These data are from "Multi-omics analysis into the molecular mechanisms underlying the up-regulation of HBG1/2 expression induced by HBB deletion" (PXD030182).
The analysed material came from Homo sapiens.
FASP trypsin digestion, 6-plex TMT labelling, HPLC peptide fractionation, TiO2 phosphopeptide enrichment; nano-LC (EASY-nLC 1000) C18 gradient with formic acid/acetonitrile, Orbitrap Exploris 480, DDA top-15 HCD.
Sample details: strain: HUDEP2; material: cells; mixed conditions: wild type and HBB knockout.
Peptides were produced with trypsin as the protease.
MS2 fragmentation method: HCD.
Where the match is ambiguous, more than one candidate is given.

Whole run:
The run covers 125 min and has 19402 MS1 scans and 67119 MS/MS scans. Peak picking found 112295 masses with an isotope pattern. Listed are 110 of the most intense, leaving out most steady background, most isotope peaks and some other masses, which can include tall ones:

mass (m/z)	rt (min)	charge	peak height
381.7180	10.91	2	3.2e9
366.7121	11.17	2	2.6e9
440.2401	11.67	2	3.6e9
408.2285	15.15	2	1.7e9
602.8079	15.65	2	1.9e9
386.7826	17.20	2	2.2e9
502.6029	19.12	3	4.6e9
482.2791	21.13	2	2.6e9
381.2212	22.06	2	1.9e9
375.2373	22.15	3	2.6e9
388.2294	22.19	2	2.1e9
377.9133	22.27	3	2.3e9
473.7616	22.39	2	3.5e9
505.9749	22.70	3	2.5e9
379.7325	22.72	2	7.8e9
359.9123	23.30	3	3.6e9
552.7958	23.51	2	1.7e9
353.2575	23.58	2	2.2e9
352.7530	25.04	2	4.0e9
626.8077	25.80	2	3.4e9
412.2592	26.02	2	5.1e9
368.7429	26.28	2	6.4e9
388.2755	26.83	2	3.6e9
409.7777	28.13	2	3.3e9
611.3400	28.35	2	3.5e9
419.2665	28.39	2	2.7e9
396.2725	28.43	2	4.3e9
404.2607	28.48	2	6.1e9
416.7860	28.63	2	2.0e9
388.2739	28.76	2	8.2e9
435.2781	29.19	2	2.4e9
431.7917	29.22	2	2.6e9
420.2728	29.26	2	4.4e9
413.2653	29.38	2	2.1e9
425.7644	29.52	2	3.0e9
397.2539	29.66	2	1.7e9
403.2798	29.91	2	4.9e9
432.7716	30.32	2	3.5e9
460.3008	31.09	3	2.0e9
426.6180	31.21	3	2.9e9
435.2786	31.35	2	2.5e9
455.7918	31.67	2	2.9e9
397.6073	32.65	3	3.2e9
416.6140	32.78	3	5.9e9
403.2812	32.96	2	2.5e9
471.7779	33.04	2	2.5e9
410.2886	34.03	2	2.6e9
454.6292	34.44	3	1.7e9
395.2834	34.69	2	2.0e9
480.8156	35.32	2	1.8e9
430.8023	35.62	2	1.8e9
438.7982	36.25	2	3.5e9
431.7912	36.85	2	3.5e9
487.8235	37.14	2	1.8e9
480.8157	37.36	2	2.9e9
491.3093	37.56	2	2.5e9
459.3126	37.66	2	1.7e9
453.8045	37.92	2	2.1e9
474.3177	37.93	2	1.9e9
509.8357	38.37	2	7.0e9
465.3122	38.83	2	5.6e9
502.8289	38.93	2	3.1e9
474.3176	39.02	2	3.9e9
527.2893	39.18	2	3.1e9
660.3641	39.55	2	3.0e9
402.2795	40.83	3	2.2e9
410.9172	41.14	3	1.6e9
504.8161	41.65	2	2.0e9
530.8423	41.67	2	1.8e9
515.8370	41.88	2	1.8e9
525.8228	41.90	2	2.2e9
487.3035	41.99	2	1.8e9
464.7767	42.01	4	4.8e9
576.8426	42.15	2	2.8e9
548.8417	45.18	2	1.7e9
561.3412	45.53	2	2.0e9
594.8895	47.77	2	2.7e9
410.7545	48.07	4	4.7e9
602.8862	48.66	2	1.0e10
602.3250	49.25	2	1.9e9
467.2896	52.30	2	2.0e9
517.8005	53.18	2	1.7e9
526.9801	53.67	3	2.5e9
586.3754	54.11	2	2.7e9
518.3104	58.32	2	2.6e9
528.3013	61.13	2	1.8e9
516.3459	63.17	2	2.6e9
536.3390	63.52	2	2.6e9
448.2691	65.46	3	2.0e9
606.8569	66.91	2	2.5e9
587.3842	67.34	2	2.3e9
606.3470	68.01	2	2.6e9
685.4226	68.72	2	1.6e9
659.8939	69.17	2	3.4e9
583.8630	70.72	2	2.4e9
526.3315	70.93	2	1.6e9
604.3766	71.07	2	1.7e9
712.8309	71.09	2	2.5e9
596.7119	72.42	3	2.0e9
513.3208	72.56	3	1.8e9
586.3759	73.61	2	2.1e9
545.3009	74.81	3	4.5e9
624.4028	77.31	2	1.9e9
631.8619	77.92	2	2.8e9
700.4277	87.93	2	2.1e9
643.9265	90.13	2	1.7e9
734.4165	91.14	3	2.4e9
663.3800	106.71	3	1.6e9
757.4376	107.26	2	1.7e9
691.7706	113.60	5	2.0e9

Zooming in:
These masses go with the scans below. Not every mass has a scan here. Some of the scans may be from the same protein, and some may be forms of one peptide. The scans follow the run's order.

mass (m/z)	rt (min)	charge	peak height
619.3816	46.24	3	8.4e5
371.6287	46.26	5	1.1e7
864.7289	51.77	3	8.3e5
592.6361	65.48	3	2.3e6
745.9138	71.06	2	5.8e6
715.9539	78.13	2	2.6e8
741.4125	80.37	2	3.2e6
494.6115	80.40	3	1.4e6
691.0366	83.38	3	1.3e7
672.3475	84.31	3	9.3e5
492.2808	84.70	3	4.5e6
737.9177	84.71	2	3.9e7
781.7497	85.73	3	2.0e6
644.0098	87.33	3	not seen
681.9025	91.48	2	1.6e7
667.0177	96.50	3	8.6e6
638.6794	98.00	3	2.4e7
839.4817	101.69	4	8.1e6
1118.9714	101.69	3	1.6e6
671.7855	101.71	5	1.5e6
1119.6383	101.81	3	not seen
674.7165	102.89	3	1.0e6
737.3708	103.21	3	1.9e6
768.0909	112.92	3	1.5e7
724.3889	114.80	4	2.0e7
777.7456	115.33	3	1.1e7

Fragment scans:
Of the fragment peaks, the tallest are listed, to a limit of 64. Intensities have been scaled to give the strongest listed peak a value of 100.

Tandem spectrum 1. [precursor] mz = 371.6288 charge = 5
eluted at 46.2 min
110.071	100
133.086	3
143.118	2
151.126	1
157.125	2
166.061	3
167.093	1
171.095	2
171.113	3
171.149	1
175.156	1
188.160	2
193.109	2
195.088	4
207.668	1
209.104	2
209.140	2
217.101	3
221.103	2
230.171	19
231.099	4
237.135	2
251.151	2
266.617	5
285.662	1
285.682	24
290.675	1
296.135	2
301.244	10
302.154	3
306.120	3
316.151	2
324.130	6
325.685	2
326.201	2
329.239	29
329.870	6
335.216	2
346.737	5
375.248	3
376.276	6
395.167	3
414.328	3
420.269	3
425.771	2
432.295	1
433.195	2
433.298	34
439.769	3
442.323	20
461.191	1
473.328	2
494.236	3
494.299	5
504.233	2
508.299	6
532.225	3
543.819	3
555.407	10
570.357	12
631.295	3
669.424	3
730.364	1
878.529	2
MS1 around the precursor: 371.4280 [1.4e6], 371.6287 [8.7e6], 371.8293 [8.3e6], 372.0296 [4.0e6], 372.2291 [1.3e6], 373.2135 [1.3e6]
What each peak is: 110.071 -> imm(H) | 433.298 -> y2 | 329.239 -> b1 | 285.682 -> y3^2+ | 442.323 -> b2 | 230.171 -> whole tag | 570.357 -> y3 | 301.244 -> a1 | 555.407 -> b3 | 376.276 -> y1 | 324.130 -> int. HGE | 508.299 -> b7^2+ | 346.737 -> b4^2+ | 195.088 -> int. HG | 395.167 -> int. GEHA | 439.769 -> b6^2+ | 669.424 -> y4 | 414.328 -> a2 | 543.819 -> b8^2+ | 306.120 -> int. HGE-H2O | 375.248 -> b5^2+ | 171.113 -> int. AV | 420.269 -> y6^2+ | 143.118 -> int. AV-CO | 335.216 -> y4^2+ | 209.104 -> int. HA | 878.529 -> b6 | 237.135 -> int. VH | 251.151 -> int. LH | 209.140 -> int. VH-CO | 326.201 -> y7^3+ | 461.191 -> int. HGEH | 167.093 -> int. HG-CO
Top hit: (tmt)-VILHGEHAVVHGK(tmt)
ID confidence: confident
Could also be: none found

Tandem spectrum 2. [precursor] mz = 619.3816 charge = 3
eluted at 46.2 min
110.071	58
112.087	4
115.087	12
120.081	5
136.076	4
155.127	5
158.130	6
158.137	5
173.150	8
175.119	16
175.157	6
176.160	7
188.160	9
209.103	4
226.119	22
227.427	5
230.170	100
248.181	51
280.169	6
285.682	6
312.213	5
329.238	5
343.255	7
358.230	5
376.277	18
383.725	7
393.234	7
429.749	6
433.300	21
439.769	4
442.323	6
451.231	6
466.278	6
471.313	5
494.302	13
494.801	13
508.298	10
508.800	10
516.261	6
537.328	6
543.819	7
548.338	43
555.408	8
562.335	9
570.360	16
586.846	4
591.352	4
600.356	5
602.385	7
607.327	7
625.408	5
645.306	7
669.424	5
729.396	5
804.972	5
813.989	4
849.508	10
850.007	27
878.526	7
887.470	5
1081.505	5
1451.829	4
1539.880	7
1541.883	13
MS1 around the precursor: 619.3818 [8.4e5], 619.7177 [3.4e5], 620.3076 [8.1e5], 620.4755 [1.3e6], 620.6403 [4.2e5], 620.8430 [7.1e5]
What each peak is: 230.170 -> whole tag | 110.071 -> imm(H) | 433.300 -> y2 | 376.277 -> y1 | 570.360 -> y3 | 508.800 -> b7^2+ M+1 | 508.298 -> b7^2+ | 555.408 -> b3 | 543.819 -> b8^2+ | 878.526 -> b6 | 285.682 -> y3^2+ | 442.323 -> b2 | 329.238 -> b1 | 669.424 -> y4 | 439.769 -> b6^2+
Top hit: (tmt)-VILHGEHAVVHGK(tmt) via the M+2 peak
ID confidence: confident
Could also be: none found

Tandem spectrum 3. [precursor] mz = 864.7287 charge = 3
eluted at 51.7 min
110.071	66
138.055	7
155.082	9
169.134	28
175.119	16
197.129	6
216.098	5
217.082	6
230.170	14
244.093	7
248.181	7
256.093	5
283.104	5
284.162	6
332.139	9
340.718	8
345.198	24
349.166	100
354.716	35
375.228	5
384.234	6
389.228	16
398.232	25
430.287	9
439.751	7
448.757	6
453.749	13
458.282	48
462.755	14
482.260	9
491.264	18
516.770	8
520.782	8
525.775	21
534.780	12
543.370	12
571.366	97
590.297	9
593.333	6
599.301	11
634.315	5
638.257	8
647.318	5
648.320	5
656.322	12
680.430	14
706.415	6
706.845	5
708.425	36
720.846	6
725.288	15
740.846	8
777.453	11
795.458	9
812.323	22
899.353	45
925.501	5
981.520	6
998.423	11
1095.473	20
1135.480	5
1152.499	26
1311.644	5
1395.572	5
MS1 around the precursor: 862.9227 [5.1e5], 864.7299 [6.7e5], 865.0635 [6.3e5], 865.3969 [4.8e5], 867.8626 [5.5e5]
What each peak is: 349.166 -> y2 | 571.366 -> b3 | 110.071 -> imm(H) | 458.282 -> b2 | 899.353 -> y8 | 708.425 -> b4 | 354.716 -> b4^2+ | 169.134 -> int. PV-CO | 1152.499 -> y11 | 398.232 -> b5^2+ | 345.198 -> b1 | 812.323 -> y7 | 525.775 -> b8-H2O^2+ | 1095.473 -> y10 | 491.264 -> b7^2+ | 389.228 -> b5-H2O^2+ | 175.119 -> y1 | 725.288 -> y6 | 462.755 -> b6^2+ | 680.430 -> a4 | 230.170 -> whole tag | 453.749 -> b6-H2O^2+ | 656.322 -> b10^2+ | 534.780 -> b8^2+ | 543.370 -> a3 | 599.301 -> b9^2+ | 777.453 -> b5-H2O | 998.423 -> y9 | 155.082 -> int. GP | 795.458 -> b5 | 482.260 -> b7-H2O^2+ | 590.297 -> b9-H2O^2+ | 430.287 -> a2 | 332.139 -> y2-NH3 | 740.846 -> b12-NH3^2+ | 638.257 -> y5 | 244.093 -> int. EN | 197.129 -> int. PV | 981.520 -> b7 | 720.846 -> b11^2+ | 284.162 -> int. PVS | 217.082 -> int. SE | 1311.644 -> b10 | 216.098 -> int. EN-CO | 1395.572 -> y13 | 647.318 -> b10-H2O^2+ | 1135.480 -> y11-NH3
Top hit: [+229.1629]-DLLHSEGSENEGPVSSSSSDC[+71.0371]R
ID confidence: fairly confident
Could also be: none found

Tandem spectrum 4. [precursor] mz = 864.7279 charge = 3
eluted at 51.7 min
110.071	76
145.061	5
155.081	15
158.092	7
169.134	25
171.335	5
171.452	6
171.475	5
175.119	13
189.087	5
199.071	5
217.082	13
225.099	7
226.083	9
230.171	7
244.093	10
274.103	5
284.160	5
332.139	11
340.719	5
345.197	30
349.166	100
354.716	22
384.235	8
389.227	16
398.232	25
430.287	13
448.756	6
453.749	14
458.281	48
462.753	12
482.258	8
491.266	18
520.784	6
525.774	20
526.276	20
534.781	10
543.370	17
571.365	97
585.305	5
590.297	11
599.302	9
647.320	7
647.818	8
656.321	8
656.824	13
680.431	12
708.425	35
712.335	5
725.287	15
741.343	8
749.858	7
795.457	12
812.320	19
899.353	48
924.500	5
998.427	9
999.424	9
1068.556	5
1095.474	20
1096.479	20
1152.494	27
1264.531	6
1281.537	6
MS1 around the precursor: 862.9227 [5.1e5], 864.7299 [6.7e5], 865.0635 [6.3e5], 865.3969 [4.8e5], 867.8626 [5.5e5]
The same precursor as scan 3 and at about the same time. Shared peaks include that scan's y1, y2, y6, y7, y8, y9, y10 and y11.
What each peak is: 349.166 -> y2 | 571.365 -> b3 | 110.071 -> imm(H) | 899.353 -> y8 | 458.281 -> b2 | 708.425 -> b4 | 345.197 -> b1 | 1152.494 -> y11 | 398.232 -> b5^2+ | 354.716 -> b4^2+ | 526.276 -> b8-H2O^2+ M+1 | 1096.479 -> y10 M+1 | 1095.474 -> y10 | 525.774 -> b8-H2O^2+ | 812.320 -> y7 | 491.266 -> b7^2+ | 543.370 -> a3 | 389.227 -> b5-H2O^2+ | 725.287 -> y6 | 155.081 -> int. GP | 453.749 -> b6-H2O^2+ | 217.082 -> int. SE | 175.119 -> y1 | 430.287 -> a2 | 795.457 -> b5 | 462.753 -> b6^2+ | 680.431 -> a4 | 332.139 -> y2-NH3 | 590.297 -> b9-H2O^2+ | 534.781 -> b8^2+ | 244.093 -> int. EN | 999.424 -> y9 M+1 | 998.427 -> y9 | 599.302 -> b9^2+ | 226.083 -> int. EN-H2O | 647.818 -> b10-H2O^2+ M+1 | 656.321 -> b10^2+ | 482.258 -> b7-H2O^2+ | 158.092 -> y1-NH3 | 225.099 -> int. HS | 647.320 -> b10-H2O^2+ | 230.171 -> whole tag | 1281.537 -> y12 | 145.061 -> int. GS | 284.160 -> int. PVS | 274.103 -> int. SEG | 189.087 -> int. SE-CO | 712.335 -> b11-NH3^2+ | 924.500 -> b6 | 199.071 -> int. SE-H2O | 1068.556 -> b8
Top hit: [+229.1629]-DLLHSEGSENEGPVSSSSSDC[+71.0371]R
ID confidence: fairly confident
Could also be: none found

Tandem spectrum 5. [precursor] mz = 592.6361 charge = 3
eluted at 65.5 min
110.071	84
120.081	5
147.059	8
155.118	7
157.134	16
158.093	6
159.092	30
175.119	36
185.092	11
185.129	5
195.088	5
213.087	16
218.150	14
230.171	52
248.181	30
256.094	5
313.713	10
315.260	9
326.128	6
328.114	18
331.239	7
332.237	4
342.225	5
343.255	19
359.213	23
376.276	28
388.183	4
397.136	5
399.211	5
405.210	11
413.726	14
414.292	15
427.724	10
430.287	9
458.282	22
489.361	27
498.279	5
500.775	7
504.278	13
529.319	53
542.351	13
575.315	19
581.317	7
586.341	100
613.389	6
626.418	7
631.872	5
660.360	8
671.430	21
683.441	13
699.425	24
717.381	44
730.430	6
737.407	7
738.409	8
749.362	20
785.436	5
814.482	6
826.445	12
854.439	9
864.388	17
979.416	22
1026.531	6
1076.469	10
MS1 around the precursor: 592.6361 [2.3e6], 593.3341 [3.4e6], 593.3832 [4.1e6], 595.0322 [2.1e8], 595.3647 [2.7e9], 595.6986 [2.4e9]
What each peak is: 586.341 -> b4 | 529.319 -> b3 | 230.171 -> whole tag | 175.119 -> y1 | 699.425 -> b5 | 359.213 -> b1 | 458.282 -> b2 | 979.416 -> y8 | 671.430 -> a5 | 749.362 -> y6 | 575.315 -> y5 | 328.114 -> int. PDD | 864.388 -> y7 | 504.278 -> y4 | 405.210 -> y3 | 1076.469 -> y9 | 430.287 -> a2 | 158.093 -> y1-NH3 | 1026.531 -> b8 | 388.183 -> y3-NH3
Top hit: [+229.1629]-EVAGLPDDC[+71.0371]AVTER via the M+1 peak
ID confidence: fairly confident
Could also be: none found

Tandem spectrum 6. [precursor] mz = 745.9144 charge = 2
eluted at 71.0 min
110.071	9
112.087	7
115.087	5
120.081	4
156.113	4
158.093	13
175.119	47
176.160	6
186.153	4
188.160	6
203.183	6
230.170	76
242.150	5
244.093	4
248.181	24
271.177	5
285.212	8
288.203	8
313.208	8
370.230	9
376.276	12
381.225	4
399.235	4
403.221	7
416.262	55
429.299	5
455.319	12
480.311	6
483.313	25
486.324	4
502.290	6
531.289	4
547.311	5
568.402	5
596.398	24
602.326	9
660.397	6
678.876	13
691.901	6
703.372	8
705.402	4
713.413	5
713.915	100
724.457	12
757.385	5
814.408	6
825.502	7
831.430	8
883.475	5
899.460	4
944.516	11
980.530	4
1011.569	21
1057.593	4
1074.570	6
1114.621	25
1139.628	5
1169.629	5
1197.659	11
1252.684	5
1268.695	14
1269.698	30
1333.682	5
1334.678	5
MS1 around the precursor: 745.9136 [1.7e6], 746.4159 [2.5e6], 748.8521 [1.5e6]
What each peak is: 713.915 -> prec-CH4SO^2+ | 230.170 -> whole tag | 416.262 -> y3 | 175.119 -> y1 | 1114.621 -> y10 | 483.313 -> b3-CH4SO | 596.398 -> b4-CH4SO | 1011.569 -> b8-CH4SO | 158.093 -> y1-NH3 | 724.457 -> b5-CH4SO | 944.516 -> y8 | 370.230 -> b2-CH4SO | 602.326 -> y5 | 703.372 -> y6 | 831.430 -> y7 | 288.203 -> y2 | 825.502 -> b6-CH4SO | 112.087 -> imm(R-NH3) | 814.408 -> y7-NH3 | 660.397 -> b4 | 1139.628 -> b9-CH4SO | 271.177 -> y2-NH3 | 547.311 -> b3 | 531.289 -> y4 | 399.235 -> y3-NH3 | 1057.593 -> y9
Top hit: (tmt)-M(ox)GLIQTADQLR
ID confidence: confident
Could also be: none found

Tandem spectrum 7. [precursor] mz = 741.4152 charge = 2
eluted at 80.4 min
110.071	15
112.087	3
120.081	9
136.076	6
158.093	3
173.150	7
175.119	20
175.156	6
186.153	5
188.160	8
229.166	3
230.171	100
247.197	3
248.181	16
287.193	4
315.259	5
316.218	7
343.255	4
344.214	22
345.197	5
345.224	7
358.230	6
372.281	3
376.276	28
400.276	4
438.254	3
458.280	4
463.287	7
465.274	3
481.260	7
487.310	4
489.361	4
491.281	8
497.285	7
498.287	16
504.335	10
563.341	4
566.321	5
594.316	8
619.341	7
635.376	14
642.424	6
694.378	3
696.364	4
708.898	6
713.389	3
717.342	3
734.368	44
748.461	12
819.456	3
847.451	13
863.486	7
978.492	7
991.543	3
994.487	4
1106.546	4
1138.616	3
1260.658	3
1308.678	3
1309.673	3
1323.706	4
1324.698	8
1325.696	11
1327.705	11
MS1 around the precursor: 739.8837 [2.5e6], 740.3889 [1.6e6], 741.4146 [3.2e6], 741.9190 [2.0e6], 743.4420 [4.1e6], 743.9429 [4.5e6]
What each peak is: 230.171 -> whole tag | 734.368 -> b4 | 376.276 -> y1 | 344.214 -> b1 | 635.376 -> y3 | 847.451 -> b5 | 748.461 -> y4 | 504.335 -> y2 | 120.081 -> imm(F) | 491.281 -> b2 | 978.492 -> b6 | 463.287 -> a2 | 863.486 -> y5 | 316.218 -> a1 | 619.341 -> b3 | 1106.546 -> b7 | 487.310 -> y2-NH3 | 717.342 -> b4-NH3 | 991.543 -> y6 | 1138.616 -> y7 | 819.456 -> a5
Top hit: (tmt)-NFQDIMQK(tmt)
ID confidence: confident
Could also be: none found

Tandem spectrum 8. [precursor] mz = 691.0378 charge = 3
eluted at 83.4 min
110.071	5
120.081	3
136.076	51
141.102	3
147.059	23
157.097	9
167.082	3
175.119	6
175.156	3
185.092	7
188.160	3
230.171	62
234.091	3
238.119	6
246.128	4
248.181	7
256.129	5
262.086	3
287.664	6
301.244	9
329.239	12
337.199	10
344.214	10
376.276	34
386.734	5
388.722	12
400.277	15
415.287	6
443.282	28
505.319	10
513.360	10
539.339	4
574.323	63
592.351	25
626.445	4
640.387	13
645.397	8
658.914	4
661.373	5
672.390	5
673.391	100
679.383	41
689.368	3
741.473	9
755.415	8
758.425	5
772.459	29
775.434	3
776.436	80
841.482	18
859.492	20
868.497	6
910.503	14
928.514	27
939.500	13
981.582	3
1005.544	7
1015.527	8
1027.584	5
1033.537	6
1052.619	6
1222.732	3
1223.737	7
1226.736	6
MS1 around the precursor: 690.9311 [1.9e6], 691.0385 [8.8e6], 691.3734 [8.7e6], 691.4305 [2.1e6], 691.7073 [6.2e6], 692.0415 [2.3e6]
What each peak is: 673.391 -> b4 | 776.436 -> y5 | 574.323 -> b3 | 230.171 -> whole tag | 136.076 -> imm(Y) | 679.383 -> y4 | 376.276 -> y1 | 772.459 -> b5 | 443.282 -> b2 | 592.351 -> y3 | 859.492 -> b6 | 841.482 -> b6-H2O | 939.500 -> y6 | 388.722 -> y5^2+ | 505.319 -> y2 | 344.214 -> b1 | 157.097 -> int. PS-CO | 1015.527 -> b7-H2O | 645.397 -> a4 | 1005.544 -> a7 | 185.092 -> int. PS | 1033.537 -> b7 | 415.287 -> a2 | 661.373 -> y4-H2O | 758.425 -> y5-H2O | 234.091 -> int. SC[+71.0371]-CO | 262.086 -> int. SC[+71.0371] | 167.082 -> int. PS-H2O
Top hit: [+229.1629]-NVMVVSC[+71.0371]VYPSSEK[+229.1629]
ID confidence: fairly confident
Could also be: none found

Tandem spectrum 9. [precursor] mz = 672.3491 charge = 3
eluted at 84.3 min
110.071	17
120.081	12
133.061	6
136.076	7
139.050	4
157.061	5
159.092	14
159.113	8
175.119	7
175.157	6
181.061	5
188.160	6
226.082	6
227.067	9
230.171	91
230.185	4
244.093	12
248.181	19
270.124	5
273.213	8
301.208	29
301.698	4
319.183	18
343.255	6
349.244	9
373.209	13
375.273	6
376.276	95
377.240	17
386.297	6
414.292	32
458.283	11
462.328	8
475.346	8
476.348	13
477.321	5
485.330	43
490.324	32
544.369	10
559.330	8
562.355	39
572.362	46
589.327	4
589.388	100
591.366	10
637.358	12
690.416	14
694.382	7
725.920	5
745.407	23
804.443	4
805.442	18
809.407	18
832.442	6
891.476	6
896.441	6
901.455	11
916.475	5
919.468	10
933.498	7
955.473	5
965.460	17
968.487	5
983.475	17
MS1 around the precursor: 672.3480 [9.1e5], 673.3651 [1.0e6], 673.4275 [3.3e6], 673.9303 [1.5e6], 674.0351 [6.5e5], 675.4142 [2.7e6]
What each peak is: 376.276 -> y1 | 230.171 -> whole tag | 562.355 -> y2 | 490.324 -> b2 | 745.407 -> b5-CH4SO | 809.407 -> b5 | 805.442 -> y4 | 965.460 -> b7-H2O | 377.240 -> b1 | 983.475 -> b7 | 159.092 -> imm(W) | 690.416 -> y3 | 637.358 -> b3 | 120.081 -> imm(F) | 919.468 -> b7-CH4SO | 349.244 -> a1 | 462.328 -> a2 | 694.382 -> b4 | 933.498 -> y5 | 896.441 -> b6 | 832.442 -> b6-CH4SO | 916.475 -> y5-NH3 | 955.473 -> a7
Top hit: (tmt)-FIM(ox)GDSSVQDQWK(tmt)
ID confidence: confident
Could also be: none found

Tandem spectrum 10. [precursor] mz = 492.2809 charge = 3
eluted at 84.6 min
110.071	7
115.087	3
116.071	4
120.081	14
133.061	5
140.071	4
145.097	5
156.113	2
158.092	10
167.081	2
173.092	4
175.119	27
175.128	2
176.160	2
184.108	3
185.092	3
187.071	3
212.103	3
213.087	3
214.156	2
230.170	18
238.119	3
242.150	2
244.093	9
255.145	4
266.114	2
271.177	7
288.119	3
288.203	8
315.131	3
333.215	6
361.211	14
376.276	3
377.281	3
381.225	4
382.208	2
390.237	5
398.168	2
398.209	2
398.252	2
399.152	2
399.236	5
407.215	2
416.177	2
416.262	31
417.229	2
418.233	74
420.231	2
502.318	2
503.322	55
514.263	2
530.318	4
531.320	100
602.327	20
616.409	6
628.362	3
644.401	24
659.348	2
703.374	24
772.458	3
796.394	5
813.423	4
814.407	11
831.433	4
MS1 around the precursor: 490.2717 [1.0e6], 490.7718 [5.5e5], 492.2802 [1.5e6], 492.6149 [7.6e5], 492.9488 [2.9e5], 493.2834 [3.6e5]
Compared with scan 6, the neutral mass is about 15.99 Da lighter. The peaks in common include that scan's y1, y2, y3, y5, y6 and y7. Moved by the same mass: that scan's b3 to 531.320, b4 to 644.401.
What each peak is: 531.320 -> b3 | 418.233 -> b2 | 503.322 -> a3 | 416.262 -> y3 | 175.119 -> y1 | 644.401 -> b4 | 703.374 -> y6 | 602.327 -> y5 | 230.170 -> whole tag | 361.211 -> b1 | 814.407 -> y7-NH3 | 158.092 -> y1-NH3 | 244.093 -> int. DQ | 288.203 -> y2 | 271.177 -> y2-NH3 | 616.409 -> a4 | 333.215 -> a1 | 399.236 -> y3-NH3 | 390.237 -> a2 | 145.097 -> int. TA-CO | 831.433 -> y7 | 173.092 -> int. TA | 813.423 -> y7-H2O | 315.131 -> int. ADQ | 772.458 -> b5 | 187.071 -> int. AD | 288.119 -> int. TAD | 407.215 -> y7-H2O^2+ | 398.252 -> y3-H2O | 514.263 -> y4-NH3 | 242.150 -> int. IQ | 214.156 -> int. IQ-CO | 416.177 -> int. QTAD
Top hit: (tmt)-MGLIQTADQLR
ID confidence: confident
Could also be: none found

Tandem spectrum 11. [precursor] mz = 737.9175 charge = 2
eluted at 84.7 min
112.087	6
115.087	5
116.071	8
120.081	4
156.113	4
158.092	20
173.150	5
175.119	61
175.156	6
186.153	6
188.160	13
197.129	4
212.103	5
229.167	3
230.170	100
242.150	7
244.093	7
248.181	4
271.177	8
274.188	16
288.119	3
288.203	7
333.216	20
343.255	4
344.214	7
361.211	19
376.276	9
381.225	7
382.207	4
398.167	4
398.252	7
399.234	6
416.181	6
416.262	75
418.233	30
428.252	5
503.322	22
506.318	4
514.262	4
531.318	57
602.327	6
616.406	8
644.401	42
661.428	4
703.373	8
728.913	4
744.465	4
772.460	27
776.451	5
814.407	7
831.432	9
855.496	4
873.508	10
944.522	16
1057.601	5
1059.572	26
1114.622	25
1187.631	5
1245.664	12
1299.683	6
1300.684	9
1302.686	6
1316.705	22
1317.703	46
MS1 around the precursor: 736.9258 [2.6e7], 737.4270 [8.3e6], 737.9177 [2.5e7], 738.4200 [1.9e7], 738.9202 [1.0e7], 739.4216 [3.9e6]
Same neutral mass as scan 10, at another charge and at about the same time. Shared peaks include that scan's b4, b5, y1, y2, y3, y5, y6 and y7.
What each peak is: 230.170 -> whole tag | 416.262 -> y3 | 175.119 -> y1 | 531.318 -> b3 | 644.401 -> b4 | 418.233 -> b2 | 772.460 -> b5 | 1059.572 -> b8 | 1114.622 -> y10 | 503.322 -> a3 | 158.092 -> y1-NH3 | 333.216 -> a1 | 361.211 -> b1 | 944.522 -> y8 | 873.508 -> b6 | 831.432 -> y7 | 271.177 -> y2-NH3 | 703.373 -> y6 | 616.406 -> a4 | 244.093 -> int. DQ | 288.203 -> y2 | 814.407 -> y7-NH3 | 242.150 -> int. IQ | 398.252 -> y3-H2O | 399.234 -> y3-NH3 | 602.327 -> y5 | 112.087 -> imm(R-NH3) | 416.181 -> int. QTAD | 1057.601 -> y9 | 1187.631 -> b9 | 744.465 -> a5 | 514.262 -> y4-NH3 | 728.913 -> prec-H2O^2+ | 855.496 -> b6-H2O | 288.119 -> int. TAD
Top hit: (tmt)-MGLIQTADQLR
ID confidence: confident
Could also be: none found

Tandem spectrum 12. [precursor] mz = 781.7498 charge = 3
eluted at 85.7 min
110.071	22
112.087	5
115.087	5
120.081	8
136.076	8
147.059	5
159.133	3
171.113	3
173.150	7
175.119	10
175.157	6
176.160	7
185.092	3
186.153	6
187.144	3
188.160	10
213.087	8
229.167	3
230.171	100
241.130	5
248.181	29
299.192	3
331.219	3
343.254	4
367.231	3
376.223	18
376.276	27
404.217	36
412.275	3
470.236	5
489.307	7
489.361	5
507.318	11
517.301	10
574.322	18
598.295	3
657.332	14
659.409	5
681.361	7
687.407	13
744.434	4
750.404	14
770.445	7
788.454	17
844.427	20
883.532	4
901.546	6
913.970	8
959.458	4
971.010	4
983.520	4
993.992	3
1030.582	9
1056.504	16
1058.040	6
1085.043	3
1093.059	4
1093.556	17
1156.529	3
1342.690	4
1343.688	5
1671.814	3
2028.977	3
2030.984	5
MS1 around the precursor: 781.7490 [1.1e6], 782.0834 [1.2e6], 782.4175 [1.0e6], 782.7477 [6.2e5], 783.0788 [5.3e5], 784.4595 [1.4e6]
What each peak is: 230.171 -> whole tag | 404.217 -> b1 | 376.276 -> y1 | 844.427 -> y4 | 574.322 -> b3 | 376.223 -> a1 | 788.454 -> b5 | 1056.504 -> y6 | 657.332 -> y8^2+ | 750.404 -> b11^2+ | 687.407 -> b4 | 507.318 -> y2 | 517.301 -> b2 | 1030.582 -> b7 | 136.076 -> imm(Y) | 913.970 -> y13^2+ | 213.087 -> int. PD | 681.361 -> y3 | 770.445 -> b5-H2O | 489.307 -> a2 | 901.546 -> b6 | 659.409 -> a4 | 112.087 -> imm(R-NH3) | 470.236 -> int. TRPD | 883.532 -> b6-H2O | 959.458 -> y5 | 185.092 -> int. PD-CO | 171.113 -> int. IG | 598.295 -> y7-NH3^2+
Top hit: [+229.1629]-C[+71.0371]IGITIETRPDYC[+71.0371]MK[+229.1629]
ID confidence: fairly confident
Could also be: none found

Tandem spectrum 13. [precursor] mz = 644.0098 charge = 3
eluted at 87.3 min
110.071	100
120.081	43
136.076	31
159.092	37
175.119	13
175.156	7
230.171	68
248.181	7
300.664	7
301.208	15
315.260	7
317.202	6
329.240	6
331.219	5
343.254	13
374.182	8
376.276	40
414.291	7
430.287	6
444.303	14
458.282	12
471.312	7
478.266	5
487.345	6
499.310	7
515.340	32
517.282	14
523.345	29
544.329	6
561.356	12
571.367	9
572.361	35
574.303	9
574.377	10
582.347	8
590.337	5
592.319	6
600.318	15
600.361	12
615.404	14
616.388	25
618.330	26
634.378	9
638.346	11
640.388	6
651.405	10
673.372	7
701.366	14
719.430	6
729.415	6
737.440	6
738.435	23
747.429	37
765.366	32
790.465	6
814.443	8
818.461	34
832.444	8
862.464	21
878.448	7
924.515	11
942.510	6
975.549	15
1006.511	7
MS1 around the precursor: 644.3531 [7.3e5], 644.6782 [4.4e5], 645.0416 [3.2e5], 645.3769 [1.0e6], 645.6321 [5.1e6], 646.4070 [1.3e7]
What each peak is: 230.171 -> whole tag | 120.081 -> imm(F) | 376.276 -> y1 | 159.092 -> imm(W) | 765.366 -> b5 | 523.345 -> y2 | 618.330 -> b4 | 738.435 -> y4 | 600.318 -> b4-H2O | 701.366 -> b5-CH4SO | 517.282 -> b3 | 924.515 -> y5 | 651.405 -> y3 | 634.378 -> y3-NH3 | 878.448 -> b6 | 1006.511 -> b7 | 942.510 -> b7-CH4SO | 590.337 -> a4 | 331.219 -> b1
Top hit: (tmt)-TGETM(ox)IQWSQFK(tmt)
ID confidence: confident
Could also be: none found

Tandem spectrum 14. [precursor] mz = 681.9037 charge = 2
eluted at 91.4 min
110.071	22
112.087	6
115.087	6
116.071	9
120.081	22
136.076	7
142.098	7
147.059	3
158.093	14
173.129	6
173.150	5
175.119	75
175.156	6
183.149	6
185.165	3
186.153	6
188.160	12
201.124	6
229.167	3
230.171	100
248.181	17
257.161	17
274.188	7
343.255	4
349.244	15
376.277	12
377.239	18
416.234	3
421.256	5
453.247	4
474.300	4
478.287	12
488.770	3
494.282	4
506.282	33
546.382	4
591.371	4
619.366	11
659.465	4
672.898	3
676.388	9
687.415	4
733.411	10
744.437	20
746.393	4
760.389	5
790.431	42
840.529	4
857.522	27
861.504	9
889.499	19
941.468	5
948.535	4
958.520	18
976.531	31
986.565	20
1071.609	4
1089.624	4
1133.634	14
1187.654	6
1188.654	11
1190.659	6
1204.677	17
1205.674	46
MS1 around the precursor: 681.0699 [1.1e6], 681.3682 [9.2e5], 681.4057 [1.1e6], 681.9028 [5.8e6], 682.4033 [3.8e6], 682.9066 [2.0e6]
What each peak is: 230.171 -> whole tag | 175.119 -> y1 | 790.431 -> b6 | 506.282 -> b2 | 976.531 -> b8 | 857.522 -> y9 | 120.081 -> imm(F) | 744.437 -> y8 | 986.565 -> y10 | 889.499 -> b7 | 377.239 -> b1 | 958.520 -> b8-H2O | 257.161 -> y2-NH3 | 349.244 -> a1 | 158.093 -> y1-NH3 | 478.287 -> a2 | 619.366 -> b3 | 733.411 -> b5 | 676.388 -> b4 | 861.504 -> a7 | 274.188 -> y2 | 112.087 -> imm(R-NH3) | 201.124 -> int. SI | 173.129 -> int. SI-CO | 591.371 -> a3 | 948.535 -> a8 | 1071.609 -> b9-H2O | 687.415 -> y7 | 1089.624 -> b9 | 474.300 -> y4 | 672.898 -> prec-H2O^2+
Top hit: (tmt)-FELGGGVSIVR
ID confidence: confident
Could also be: none found

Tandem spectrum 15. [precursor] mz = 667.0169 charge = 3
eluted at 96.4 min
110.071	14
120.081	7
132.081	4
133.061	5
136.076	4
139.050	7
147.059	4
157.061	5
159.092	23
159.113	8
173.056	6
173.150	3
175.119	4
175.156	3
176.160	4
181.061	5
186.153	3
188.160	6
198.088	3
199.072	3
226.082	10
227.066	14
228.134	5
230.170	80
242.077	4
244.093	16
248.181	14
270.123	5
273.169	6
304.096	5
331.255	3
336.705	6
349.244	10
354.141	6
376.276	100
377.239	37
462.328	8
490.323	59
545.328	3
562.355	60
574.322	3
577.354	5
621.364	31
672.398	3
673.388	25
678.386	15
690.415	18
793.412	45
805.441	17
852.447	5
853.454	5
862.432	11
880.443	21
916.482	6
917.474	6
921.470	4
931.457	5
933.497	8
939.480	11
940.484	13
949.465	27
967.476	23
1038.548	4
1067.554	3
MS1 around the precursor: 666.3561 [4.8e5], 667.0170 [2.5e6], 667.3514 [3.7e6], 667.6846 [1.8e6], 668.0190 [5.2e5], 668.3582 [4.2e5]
Against scan 9, this peptide measures about 16.00 Da lighter. Recurring here: scan 9's b1, b2, y1, y2, y3, y4 and y5. Shifted by that mass: that scan's b3 to 621.364, b4 to 678.386, b5 to 793.412, b6 to 880.443, b7 to 967.476.
What each peak is: 376.276 -> y1 | 230.170 -> whole tag | 562.355 -> y2 | 490.323 -> b2 | 793.412 -> b5 | 377.239 -> b1 | 621.364 -> b3 | 949.465 -> b7-H2O | 673.388 -> y3-NH3 | 159.092 -> imm(W) | 967.476 -> b7 | 880.443 -> b6 | 690.415 -> y3 | 805.441 -> y4 | 244.093 -> int. QD | 678.386 -> b4 | 940.484 -> a7 M+1 | 939.480 -> a7 | 862.432 -> b6-H2O | 349.244 -> a1 | 462.328 -> a2 | 933.497 -> y5 | 120.081 -> imm(F) | 273.169 -> y2-NH3^2+ | 916.482 -> y5-NH3 | 173.056 -> int. GD | 228.134 -> int. VQ | 853.454 -> a6 M+1 | 852.447 -> a6 | 304.096 -> int. MGD | 545.328 -> y2-NH3
Top hit: (tmt)-FIMGDSSVQDQWK(tmt)
ID confidence: confident
Could also be: none found

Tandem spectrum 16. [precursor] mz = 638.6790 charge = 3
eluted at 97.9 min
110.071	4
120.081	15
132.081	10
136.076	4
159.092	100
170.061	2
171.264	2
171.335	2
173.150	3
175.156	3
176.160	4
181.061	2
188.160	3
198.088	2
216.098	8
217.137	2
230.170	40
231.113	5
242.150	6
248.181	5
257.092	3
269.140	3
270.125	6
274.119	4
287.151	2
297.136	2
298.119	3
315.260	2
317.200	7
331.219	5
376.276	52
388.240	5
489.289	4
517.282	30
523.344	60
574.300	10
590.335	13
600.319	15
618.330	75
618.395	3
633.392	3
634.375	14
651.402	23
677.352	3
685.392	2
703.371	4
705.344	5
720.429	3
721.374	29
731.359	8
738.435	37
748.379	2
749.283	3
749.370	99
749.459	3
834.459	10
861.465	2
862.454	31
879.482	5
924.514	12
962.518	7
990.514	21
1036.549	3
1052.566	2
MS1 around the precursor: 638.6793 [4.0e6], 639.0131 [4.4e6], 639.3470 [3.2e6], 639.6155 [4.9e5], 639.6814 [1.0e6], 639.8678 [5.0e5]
Compared with scan 13, this peptide measures about 15.99 Da lighter. Recurring here: scan 13's b1, b3, b4, y1, y2, y3, y4 and y5. Moved by the same mass: that scan's b5 to 749.370, b6 to 862.454, b7 to 990.514.
What each peak is: 159.092 -> imm(W) | 749.370 -> b5 | 618.330 -> b4 | 523.344 -> y2 | 376.276 -> y1 | 230.170 -> whole tag | 738.435 -> y4 | 862.454 -> b6 | 517.282 -> b3 | 721.374 -> a5 | 651.402 -> y3 | 990.514 -> b7 | 120.081 -> imm(F) | 600.319 -> b4-H2O | 634.375 -> y3-NH3 | 590.335 -> a4 | 924.514 -> y5 | 834.459 -> a6 | 731.359 -> b5-H2O | 216.098 -> int. SQ | 962.518 -> a7 | 242.150 -> int. IQ | 331.219 -> b1 | 388.240 -> b2 | 274.119 -> int. WS | 489.289 -> a3 | 633.392 -> y3-H2O | 720.429 -> y4-H2O | 1052.566 -> y6 | 198.088 -> int. SQ-H2O
Top hit: (tmt)-TGETMIQWSQFK(tmt)
ID confidence: confident
Could also be: none found

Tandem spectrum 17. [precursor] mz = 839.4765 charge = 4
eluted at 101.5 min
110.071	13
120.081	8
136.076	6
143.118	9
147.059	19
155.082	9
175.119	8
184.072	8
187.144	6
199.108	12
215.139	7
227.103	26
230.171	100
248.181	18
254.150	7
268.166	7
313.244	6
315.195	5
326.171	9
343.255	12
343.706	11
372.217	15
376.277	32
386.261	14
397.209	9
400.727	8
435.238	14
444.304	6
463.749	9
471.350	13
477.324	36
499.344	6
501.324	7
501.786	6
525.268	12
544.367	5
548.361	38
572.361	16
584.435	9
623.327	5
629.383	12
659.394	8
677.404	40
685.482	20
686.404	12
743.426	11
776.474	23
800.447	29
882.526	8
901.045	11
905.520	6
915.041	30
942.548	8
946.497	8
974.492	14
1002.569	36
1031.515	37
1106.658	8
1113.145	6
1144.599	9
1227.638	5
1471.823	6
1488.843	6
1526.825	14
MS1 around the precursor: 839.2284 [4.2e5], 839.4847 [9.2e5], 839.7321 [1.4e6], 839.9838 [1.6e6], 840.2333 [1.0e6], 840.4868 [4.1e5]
What each peak is: 230.171 -> whole tag | 677.404 -> y4 | 548.361 -> y3 | 1031.515 -> b10 | 1002.569 -> y7 | 477.324 -> y2 | 376.277 -> y1 | 915.041 -> b15^2+ | 800.447 -> b8 | 227.103 -> int. PE | 776.474 -> y5 | 685.482 -> int. TLLK[+229.1629] | 572.361 -> b4 | 1526.825 -> y12 | 974.492 -> b9 | 471.350 -> int. LK[+229.1629] | 686.404 -> b6 | 525.268 -> int. PGLEQ | 629.383 -> b5 | 343.255 -> b1 | 199.108 -> int. PE-CO | 743.426 -> b7 | 1144.599 -> b11 | 155.082 -> int. PG | 584.435 -> int. LLK[+229.1629] | 397.209 -> int. PGLE | 326.171 -> int. PEV | 946.497 -> a9 | 942.548 -> y13^2+ | 659.394 -> y4-H2O | 268.166 -> int. PGL | 215.139 -> int. IT | 501.324 -> b3 | 187.144 -> int. IT-CO | 444.304 -> b2 | 501.786 -> y7^2+ | 905.520 -> y6 | 1471.823 -> b14 | 1113.145 -> b19^2+ | 1227.638 -> b12-H2O | 544.367 -> a4
Top hit: [+229.1629]-LTGAGGGGC[+71.0371]GITLLK[+229.1629]PGLEQPEVEATK[+229.1629]
ID confidence: fairly confident
Could also be: none found

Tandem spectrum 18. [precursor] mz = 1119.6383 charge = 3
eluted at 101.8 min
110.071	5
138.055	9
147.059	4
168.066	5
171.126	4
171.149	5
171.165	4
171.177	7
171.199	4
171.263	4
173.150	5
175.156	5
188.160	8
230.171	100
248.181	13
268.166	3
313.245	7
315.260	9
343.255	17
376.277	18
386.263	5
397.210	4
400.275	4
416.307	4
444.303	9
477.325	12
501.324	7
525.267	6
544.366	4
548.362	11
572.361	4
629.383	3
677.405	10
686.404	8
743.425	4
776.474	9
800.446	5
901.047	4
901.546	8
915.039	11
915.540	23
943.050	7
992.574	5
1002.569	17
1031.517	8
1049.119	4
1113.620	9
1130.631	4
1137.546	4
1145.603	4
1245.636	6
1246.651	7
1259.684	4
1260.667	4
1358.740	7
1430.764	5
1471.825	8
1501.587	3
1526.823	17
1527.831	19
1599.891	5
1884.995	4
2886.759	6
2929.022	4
What each peak is: 230.171 -> whole tag | 915.540 -> b15^2+ M+1 | 1527.831 -> y12 M+1 | 376.277 -> y1 | 1002.569 -> y7 | 343.255 -> b1 | 1526.823 -> y12 | 477.325 -> y2 | 915.039 -> b15^2+ | 548.362 -> y3 | 677.405 -> y4 | 444.303 -> b2 | 776.474 -> y5 | 315.260 -> a1 | 686.404 -> b6 | 1471.825 -> b14 | 1031.517 -> b10 | 501.324 -> b3 | 1358.740 -> b13 | 525.267 -> int. PGLEQ | 1245.636 -> b12 | 800.446 -> b8 | 572.361 -> b4 | 397.210 -> int. PGLE | 544.366 -> a4 | 743.425 -> b7 | 1259.684 -> y9 | 416.307 -> a2 | 1130.631 -> y8 | 268.166 -> int. PGL | 629.383 -> b5
Top hit: [+229.1629]-LTGAGGGGC[+71.0371]GITLLK[+229.1629]PGLEQPEVEATK[+229.1629] via the M+2 peak
ID confidence: fairly confident
Could also be: none found

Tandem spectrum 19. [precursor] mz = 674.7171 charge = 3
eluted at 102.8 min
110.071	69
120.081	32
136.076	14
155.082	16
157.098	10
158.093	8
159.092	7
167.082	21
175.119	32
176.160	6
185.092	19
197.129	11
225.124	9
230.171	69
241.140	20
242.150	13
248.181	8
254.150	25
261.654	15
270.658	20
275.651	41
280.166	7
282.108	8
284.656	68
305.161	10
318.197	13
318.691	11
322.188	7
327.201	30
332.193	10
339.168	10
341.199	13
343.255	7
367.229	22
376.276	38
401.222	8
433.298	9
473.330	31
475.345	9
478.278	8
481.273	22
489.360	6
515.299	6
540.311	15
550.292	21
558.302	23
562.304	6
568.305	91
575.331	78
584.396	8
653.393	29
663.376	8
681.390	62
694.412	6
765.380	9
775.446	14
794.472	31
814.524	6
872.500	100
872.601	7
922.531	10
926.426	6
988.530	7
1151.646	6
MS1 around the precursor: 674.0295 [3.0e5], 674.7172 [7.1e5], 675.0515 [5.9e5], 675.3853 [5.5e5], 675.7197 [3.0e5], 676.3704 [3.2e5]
What each peak is: 872.500 -> y8 | 568.305 -> b3 | 575.331 -> y5 | 110.071 -> imm(H) | 230.171 -> whole tag | 284.656 -> b3^2+ | 681.390 -> b4 | 275.651 -> b3-H2O^2+ | 120.081 -> imm(F) | 175.119 -> y1 | 794.472 -> b5 | 653.393 -> a4 | 254.150 -> int. PGV | 558.302 -> y5-NH3 | 367.229 -> b1 | 481.273 -> b2 | 167.082 -> int. PS-H2O | 550.292 -> b3-H2O | 241.140 -> b2^2+ | 185.092 -> int. PS | 155.082 -> int. PG | 540.311 -> a3 | 775.446 -> y7 | 341.199 -> b4^2+ | 242.150 -> int. LQ | 922.531 -> b6 | 305.161 -> y2-NH3 | 157.098 -> int. GV | 332.193 -> b4-H2O^2+ | 478.278 -> y4 | 158.093 -> y1-NH3 | 401.222 -> int. PGVF | 663.376 -> b4-H2O | 322.188 -> y2
Top hit: (tmt)-HNSILQLDPSIPGVFR
ID confidence: confident
Could also be: none found

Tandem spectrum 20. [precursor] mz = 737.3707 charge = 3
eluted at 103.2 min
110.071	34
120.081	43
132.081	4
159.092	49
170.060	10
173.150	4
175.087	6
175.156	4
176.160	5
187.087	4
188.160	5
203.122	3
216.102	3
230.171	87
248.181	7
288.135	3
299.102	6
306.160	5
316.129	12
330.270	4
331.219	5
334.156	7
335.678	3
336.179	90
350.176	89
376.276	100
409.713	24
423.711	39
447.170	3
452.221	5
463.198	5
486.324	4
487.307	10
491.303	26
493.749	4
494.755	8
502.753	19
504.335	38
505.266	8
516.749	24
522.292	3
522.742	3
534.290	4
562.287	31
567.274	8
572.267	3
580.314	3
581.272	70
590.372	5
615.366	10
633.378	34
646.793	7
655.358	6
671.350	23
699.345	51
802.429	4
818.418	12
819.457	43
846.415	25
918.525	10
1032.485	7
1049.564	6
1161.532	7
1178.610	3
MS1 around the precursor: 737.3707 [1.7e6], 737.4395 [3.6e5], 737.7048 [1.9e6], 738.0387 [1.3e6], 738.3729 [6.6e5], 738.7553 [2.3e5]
What each peak is: 376.276 -> y1 | 350.176 -> b4^2+ | 230.171 -> whole tag | 581.272 -> b7^2+ | 699.345 -> b4 | 159.092 -> imm(W) | 819.457 -> y4 | 120.081 -> imm(F) | 423.711 -> b5^2+ | 504.335 -> y2 | 633.378 -> y3 | 110.071 -> imm(H) | 562.287 -> b3 | 846.415 -> b5 | 516.749 -> b6^2+ | 671.350 -> a4 | 316.129 -> int. WE | 818.418 -> a5 | 918.525 -> y5 | 615.366 -> y3-H2O | 487.307 -> y2-NH3 | 505.266 -> b2 | 646.793 -> b8^2+ | 334.156 -> int. FW | 1032.485 -> b6 | 1161.532 -> b7 | 1049.564 -> y6 | 331.219 -> b1 | 463.198 -> int. FWE | 306.160 -> int. FW-CO | 534.290 -> a3 | 486.324 -> y2-H2O | 802.429 -> y4-NH3 | 447.170 -> int. WEM | 1178.610 -> y7 | 572.267 -> b7-H2O^2+ | 288.135 -> int. WE-CO
Top hit: [+229.1629]-TC[+71.0371]GHFWEMVWEQK[+229.1629]
ID confidence: fairly confident
Could also be: none found

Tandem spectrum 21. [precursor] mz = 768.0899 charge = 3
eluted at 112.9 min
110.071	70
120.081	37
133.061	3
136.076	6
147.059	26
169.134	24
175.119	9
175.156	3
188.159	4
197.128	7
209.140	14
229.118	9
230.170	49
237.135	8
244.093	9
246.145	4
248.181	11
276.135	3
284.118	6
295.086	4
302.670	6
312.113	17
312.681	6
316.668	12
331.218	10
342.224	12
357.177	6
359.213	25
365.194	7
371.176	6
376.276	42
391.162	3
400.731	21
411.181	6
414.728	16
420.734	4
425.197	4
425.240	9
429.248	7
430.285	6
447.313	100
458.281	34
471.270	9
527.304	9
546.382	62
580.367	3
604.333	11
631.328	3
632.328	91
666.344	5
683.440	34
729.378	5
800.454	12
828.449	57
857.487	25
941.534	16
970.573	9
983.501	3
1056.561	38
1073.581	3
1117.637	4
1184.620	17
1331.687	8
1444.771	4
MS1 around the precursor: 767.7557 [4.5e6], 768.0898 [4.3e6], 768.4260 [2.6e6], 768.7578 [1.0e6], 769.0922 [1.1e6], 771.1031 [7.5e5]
What each peak is: 447.313 -> y2 | 632.328 -> b3 | 110.071 -> imm(H) | 546.382 -> y3 | 828.449 -> b5 | 230.170 -> whole tag | 376.276 -> y1 | 1056.561 -> b7 | 120.081 -> imm(F) | 458.281 -> b2 | 683.440 -> y4 | 857.487 -> y5 | 359.213 -> b1 | 169.134 -> int. PV-CO | 1184.620 -> b8 | 312.113 -> int. C[+71.0371]H | 941.534 -> b6 | 209.140 -> int. HV-CO | 800.454 -> a5 | 342.224 -> y4^2+ | 604.333 -> a3 | 331.218 -> a1 | 425.240 -> int. PVLD | 244.093 -> int. DQ | 970.573 -> y6 | 229.118 -> int. LD | 237.135 -> int. HV | 1331.687 -> b9 | 197.128 -> int. PV | 429.248 -> y5^2+ | 357.177 -> int. LDQ | 430.285 -> a2 | 284.118 -> int. C[+71.0371]H-CO | 411.181 -> int. C[+71.0371]HV | 371.176 -> int. VC[+71.0371]P | 729.378 -> b4 | 420.734 -> y5-NH3^2+ | 1117.637 -> y7 | 1444.771 -> b10 | 425.197 -> int. LC[+71.0371]H | 391.162 -> int. DQF | 276.135 -> int. QF
Top hit: [+229.1629]-EVC[+71.0371]PVLDQFLC[+71.0371]HVAK[+229.1629] via the M+1 peak
ID confidence: fairly confident
Could also be: none found

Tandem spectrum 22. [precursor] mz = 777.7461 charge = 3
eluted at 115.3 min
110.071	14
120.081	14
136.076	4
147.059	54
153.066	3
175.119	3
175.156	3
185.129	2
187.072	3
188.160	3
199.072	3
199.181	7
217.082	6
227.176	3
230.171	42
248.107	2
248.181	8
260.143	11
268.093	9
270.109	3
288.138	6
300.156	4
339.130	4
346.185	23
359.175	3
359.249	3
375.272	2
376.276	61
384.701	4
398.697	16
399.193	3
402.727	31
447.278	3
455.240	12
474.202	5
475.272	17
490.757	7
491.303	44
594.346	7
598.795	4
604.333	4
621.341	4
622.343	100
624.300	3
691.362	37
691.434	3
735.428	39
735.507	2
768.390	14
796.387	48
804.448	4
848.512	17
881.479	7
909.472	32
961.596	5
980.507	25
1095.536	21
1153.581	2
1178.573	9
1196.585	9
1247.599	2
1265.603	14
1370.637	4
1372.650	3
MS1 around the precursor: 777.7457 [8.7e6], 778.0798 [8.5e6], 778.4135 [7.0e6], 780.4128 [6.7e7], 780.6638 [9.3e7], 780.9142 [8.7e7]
What each peak is: 622.343 -> b4 | 376.276 -> y1 | 796.387 -> b5 | 491.303 -> y2 | 230.171 -> whole tag | 735.428 -> y4 | 909.472 -> b6 | 980.507 -> b7 | 1095.536 -> b8 | 848.512 -> y5 | 475.272 -> b3 | 120.081 -> imm(F) | 768.390 -> a5 | 260.143 -> int. C[+71.0371]L-CO | 1196.585 -> b9 | 1178.573 -> b9-H2O | 594.346 -> a4 | 881.479 -> a6 | 199.181 -> int. LL-CO | 288.138 -> int. C[+71.0371]L | 217.082 -> int. DT | 474.202 -> int. C[+71.0371]LAD | 961.596 -> y6 | 1370.637 -> b10 | 300.156 -> int. LAD | 604.333 -> b4-H2O | 199.072 -> int. DT-H2O | 447.278 -> a3 | 187.072 -> int. AD | 359.175 -> int. C[+71.0371]LA | 359.249 -> y1-NH3 | 227.176 -> int. LL | 185.129 -> int. LA
Top hit: [+229.1629]-SGTFC[+71.0371]LADTC[+71.0371]LLLMDK[+229.1629]
ID confidence: fairly confident
Could also be: none found

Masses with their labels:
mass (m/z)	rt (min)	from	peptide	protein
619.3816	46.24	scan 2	(tmt)-VILHGEHAVVHGK(tmt) via the M+2 peak	MVK
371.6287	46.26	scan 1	(tmt)-VILHGEHAVVHGK(tmt)	MVK
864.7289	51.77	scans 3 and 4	[+229.1629]-DLLHSEGSENEGPVSSSSSDC[+71.0371]R	PPP4R2
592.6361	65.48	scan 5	[+229.1629]-EVAGLPDDC[+71.0371]AVTER via the M+1 peak	MVK
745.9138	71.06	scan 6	(tmt)-M(ox)GLIQTADQLR	PTPN1
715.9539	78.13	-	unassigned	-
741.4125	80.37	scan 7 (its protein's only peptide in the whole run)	(tmt)-NFQDIMQK(tmt)	ALAS1 (rests on one peptide)
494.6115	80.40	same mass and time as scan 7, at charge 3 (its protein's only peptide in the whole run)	(tmt)-NFQDIMQK(tmt)	ALAS1 (rests on one peptide)
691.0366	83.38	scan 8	[+229.1629]-NVMVVSC[+71.0371]VYPSSEK[+229.1629]	PPP4R2
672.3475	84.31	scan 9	(tmt)-FIM(ox)GDSSVQDQWK(tmt)	PTPN1
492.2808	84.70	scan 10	(tmt)-MGLIQTADQLR	PTPN1
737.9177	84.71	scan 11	(tmt)-MGLIQTADQLR	PTPN1
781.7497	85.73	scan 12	[+229.1629]-C[+71.0371]IGITIETRPDYC[+71.0371]MK[+229.1629]	ELP3
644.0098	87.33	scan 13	(tmt)-TGETM(ox)IQWSQFK(tmt)	PPP4R2
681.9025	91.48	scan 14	(tmt)-FELGGGVSIVR	ELP3
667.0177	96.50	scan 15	(tmt)-FIMGDSSVQDQWK(tmt)	PTPN1
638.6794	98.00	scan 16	(tmt)-TGETMIQWSQFK(tmt)	PPP4R2
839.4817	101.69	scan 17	[+229.1629]-LTGAGGGGC[+71.0371]GITLLK[+229.1629]PGLEQPEVEATK[+229.1629]	MVK
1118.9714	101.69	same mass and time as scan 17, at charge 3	[+229.1629]-LTGAGGGGC[+71.0371]GITLLK[+229.1629]PGLEQPEVEATK[+229.1629]	MVK
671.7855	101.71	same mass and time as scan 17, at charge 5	[+229.1629]-LTGAGGGGC[+71.0371]GITLLK[+229.1629]PGLEQPEVEATK[+229.1629]	MVK
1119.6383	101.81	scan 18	[+229.1629]-LTGAGGGGC[+71.0371]GITLLK[+229.1629]PGLEQPEVEATK[+229.1629] via the M+2 peak	MVK
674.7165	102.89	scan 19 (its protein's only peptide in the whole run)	(tmt)-HNSILQLDPSIPGVFR	ATP6V0A2 (rests on one peptide)
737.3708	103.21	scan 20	[+229.1629]-TC[+71.0371]GHFWEMVWEQK[+229.1629]	PTPN1
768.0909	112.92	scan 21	[+229.1629]-EVC[+71.0371]PVLDQFLC[+71.0371]HVAK[+229.1629] via the M+1 peak	PPP4R2
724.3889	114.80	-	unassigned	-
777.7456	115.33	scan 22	[+229.1629]-SGTFC[+71.0371]LADTC[+71.0371]LLLMDK[+229.1629]	PTPN1

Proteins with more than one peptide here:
- Scans 1, 2, 5, 17 and 18: 3 peptides of Mevalonate kinase (MVK, Q03426). These scans cover residues 14-26, 93-106 and 331-357 of its 396 residues.
- Scans 3, 4, 8, 13, 16 and 21: 4 peptides of Serine/threonine-protein phosphatase 4 regulatory subunit 2 (PPP4R2, Q9NY27). These scans cover residues 20-46, 128-141 and 357-378 of its 417 residues.
- Scans 6, 9, 10, 11, 15, 20 and 22: 4 peptides of Tyrosine-protein phosphatase non-receptor type 1 (PTPN1, P18031). These scans cover residues 91-103, 222-237, 258-268 and 280-292 of its 435 residues.
- Scans 12 and 14: 2 peptides of Elongator complex protein 3 (ELP3, Q9H9T3). These scans cover residues 215-229 and 463-473 of its 547 residues.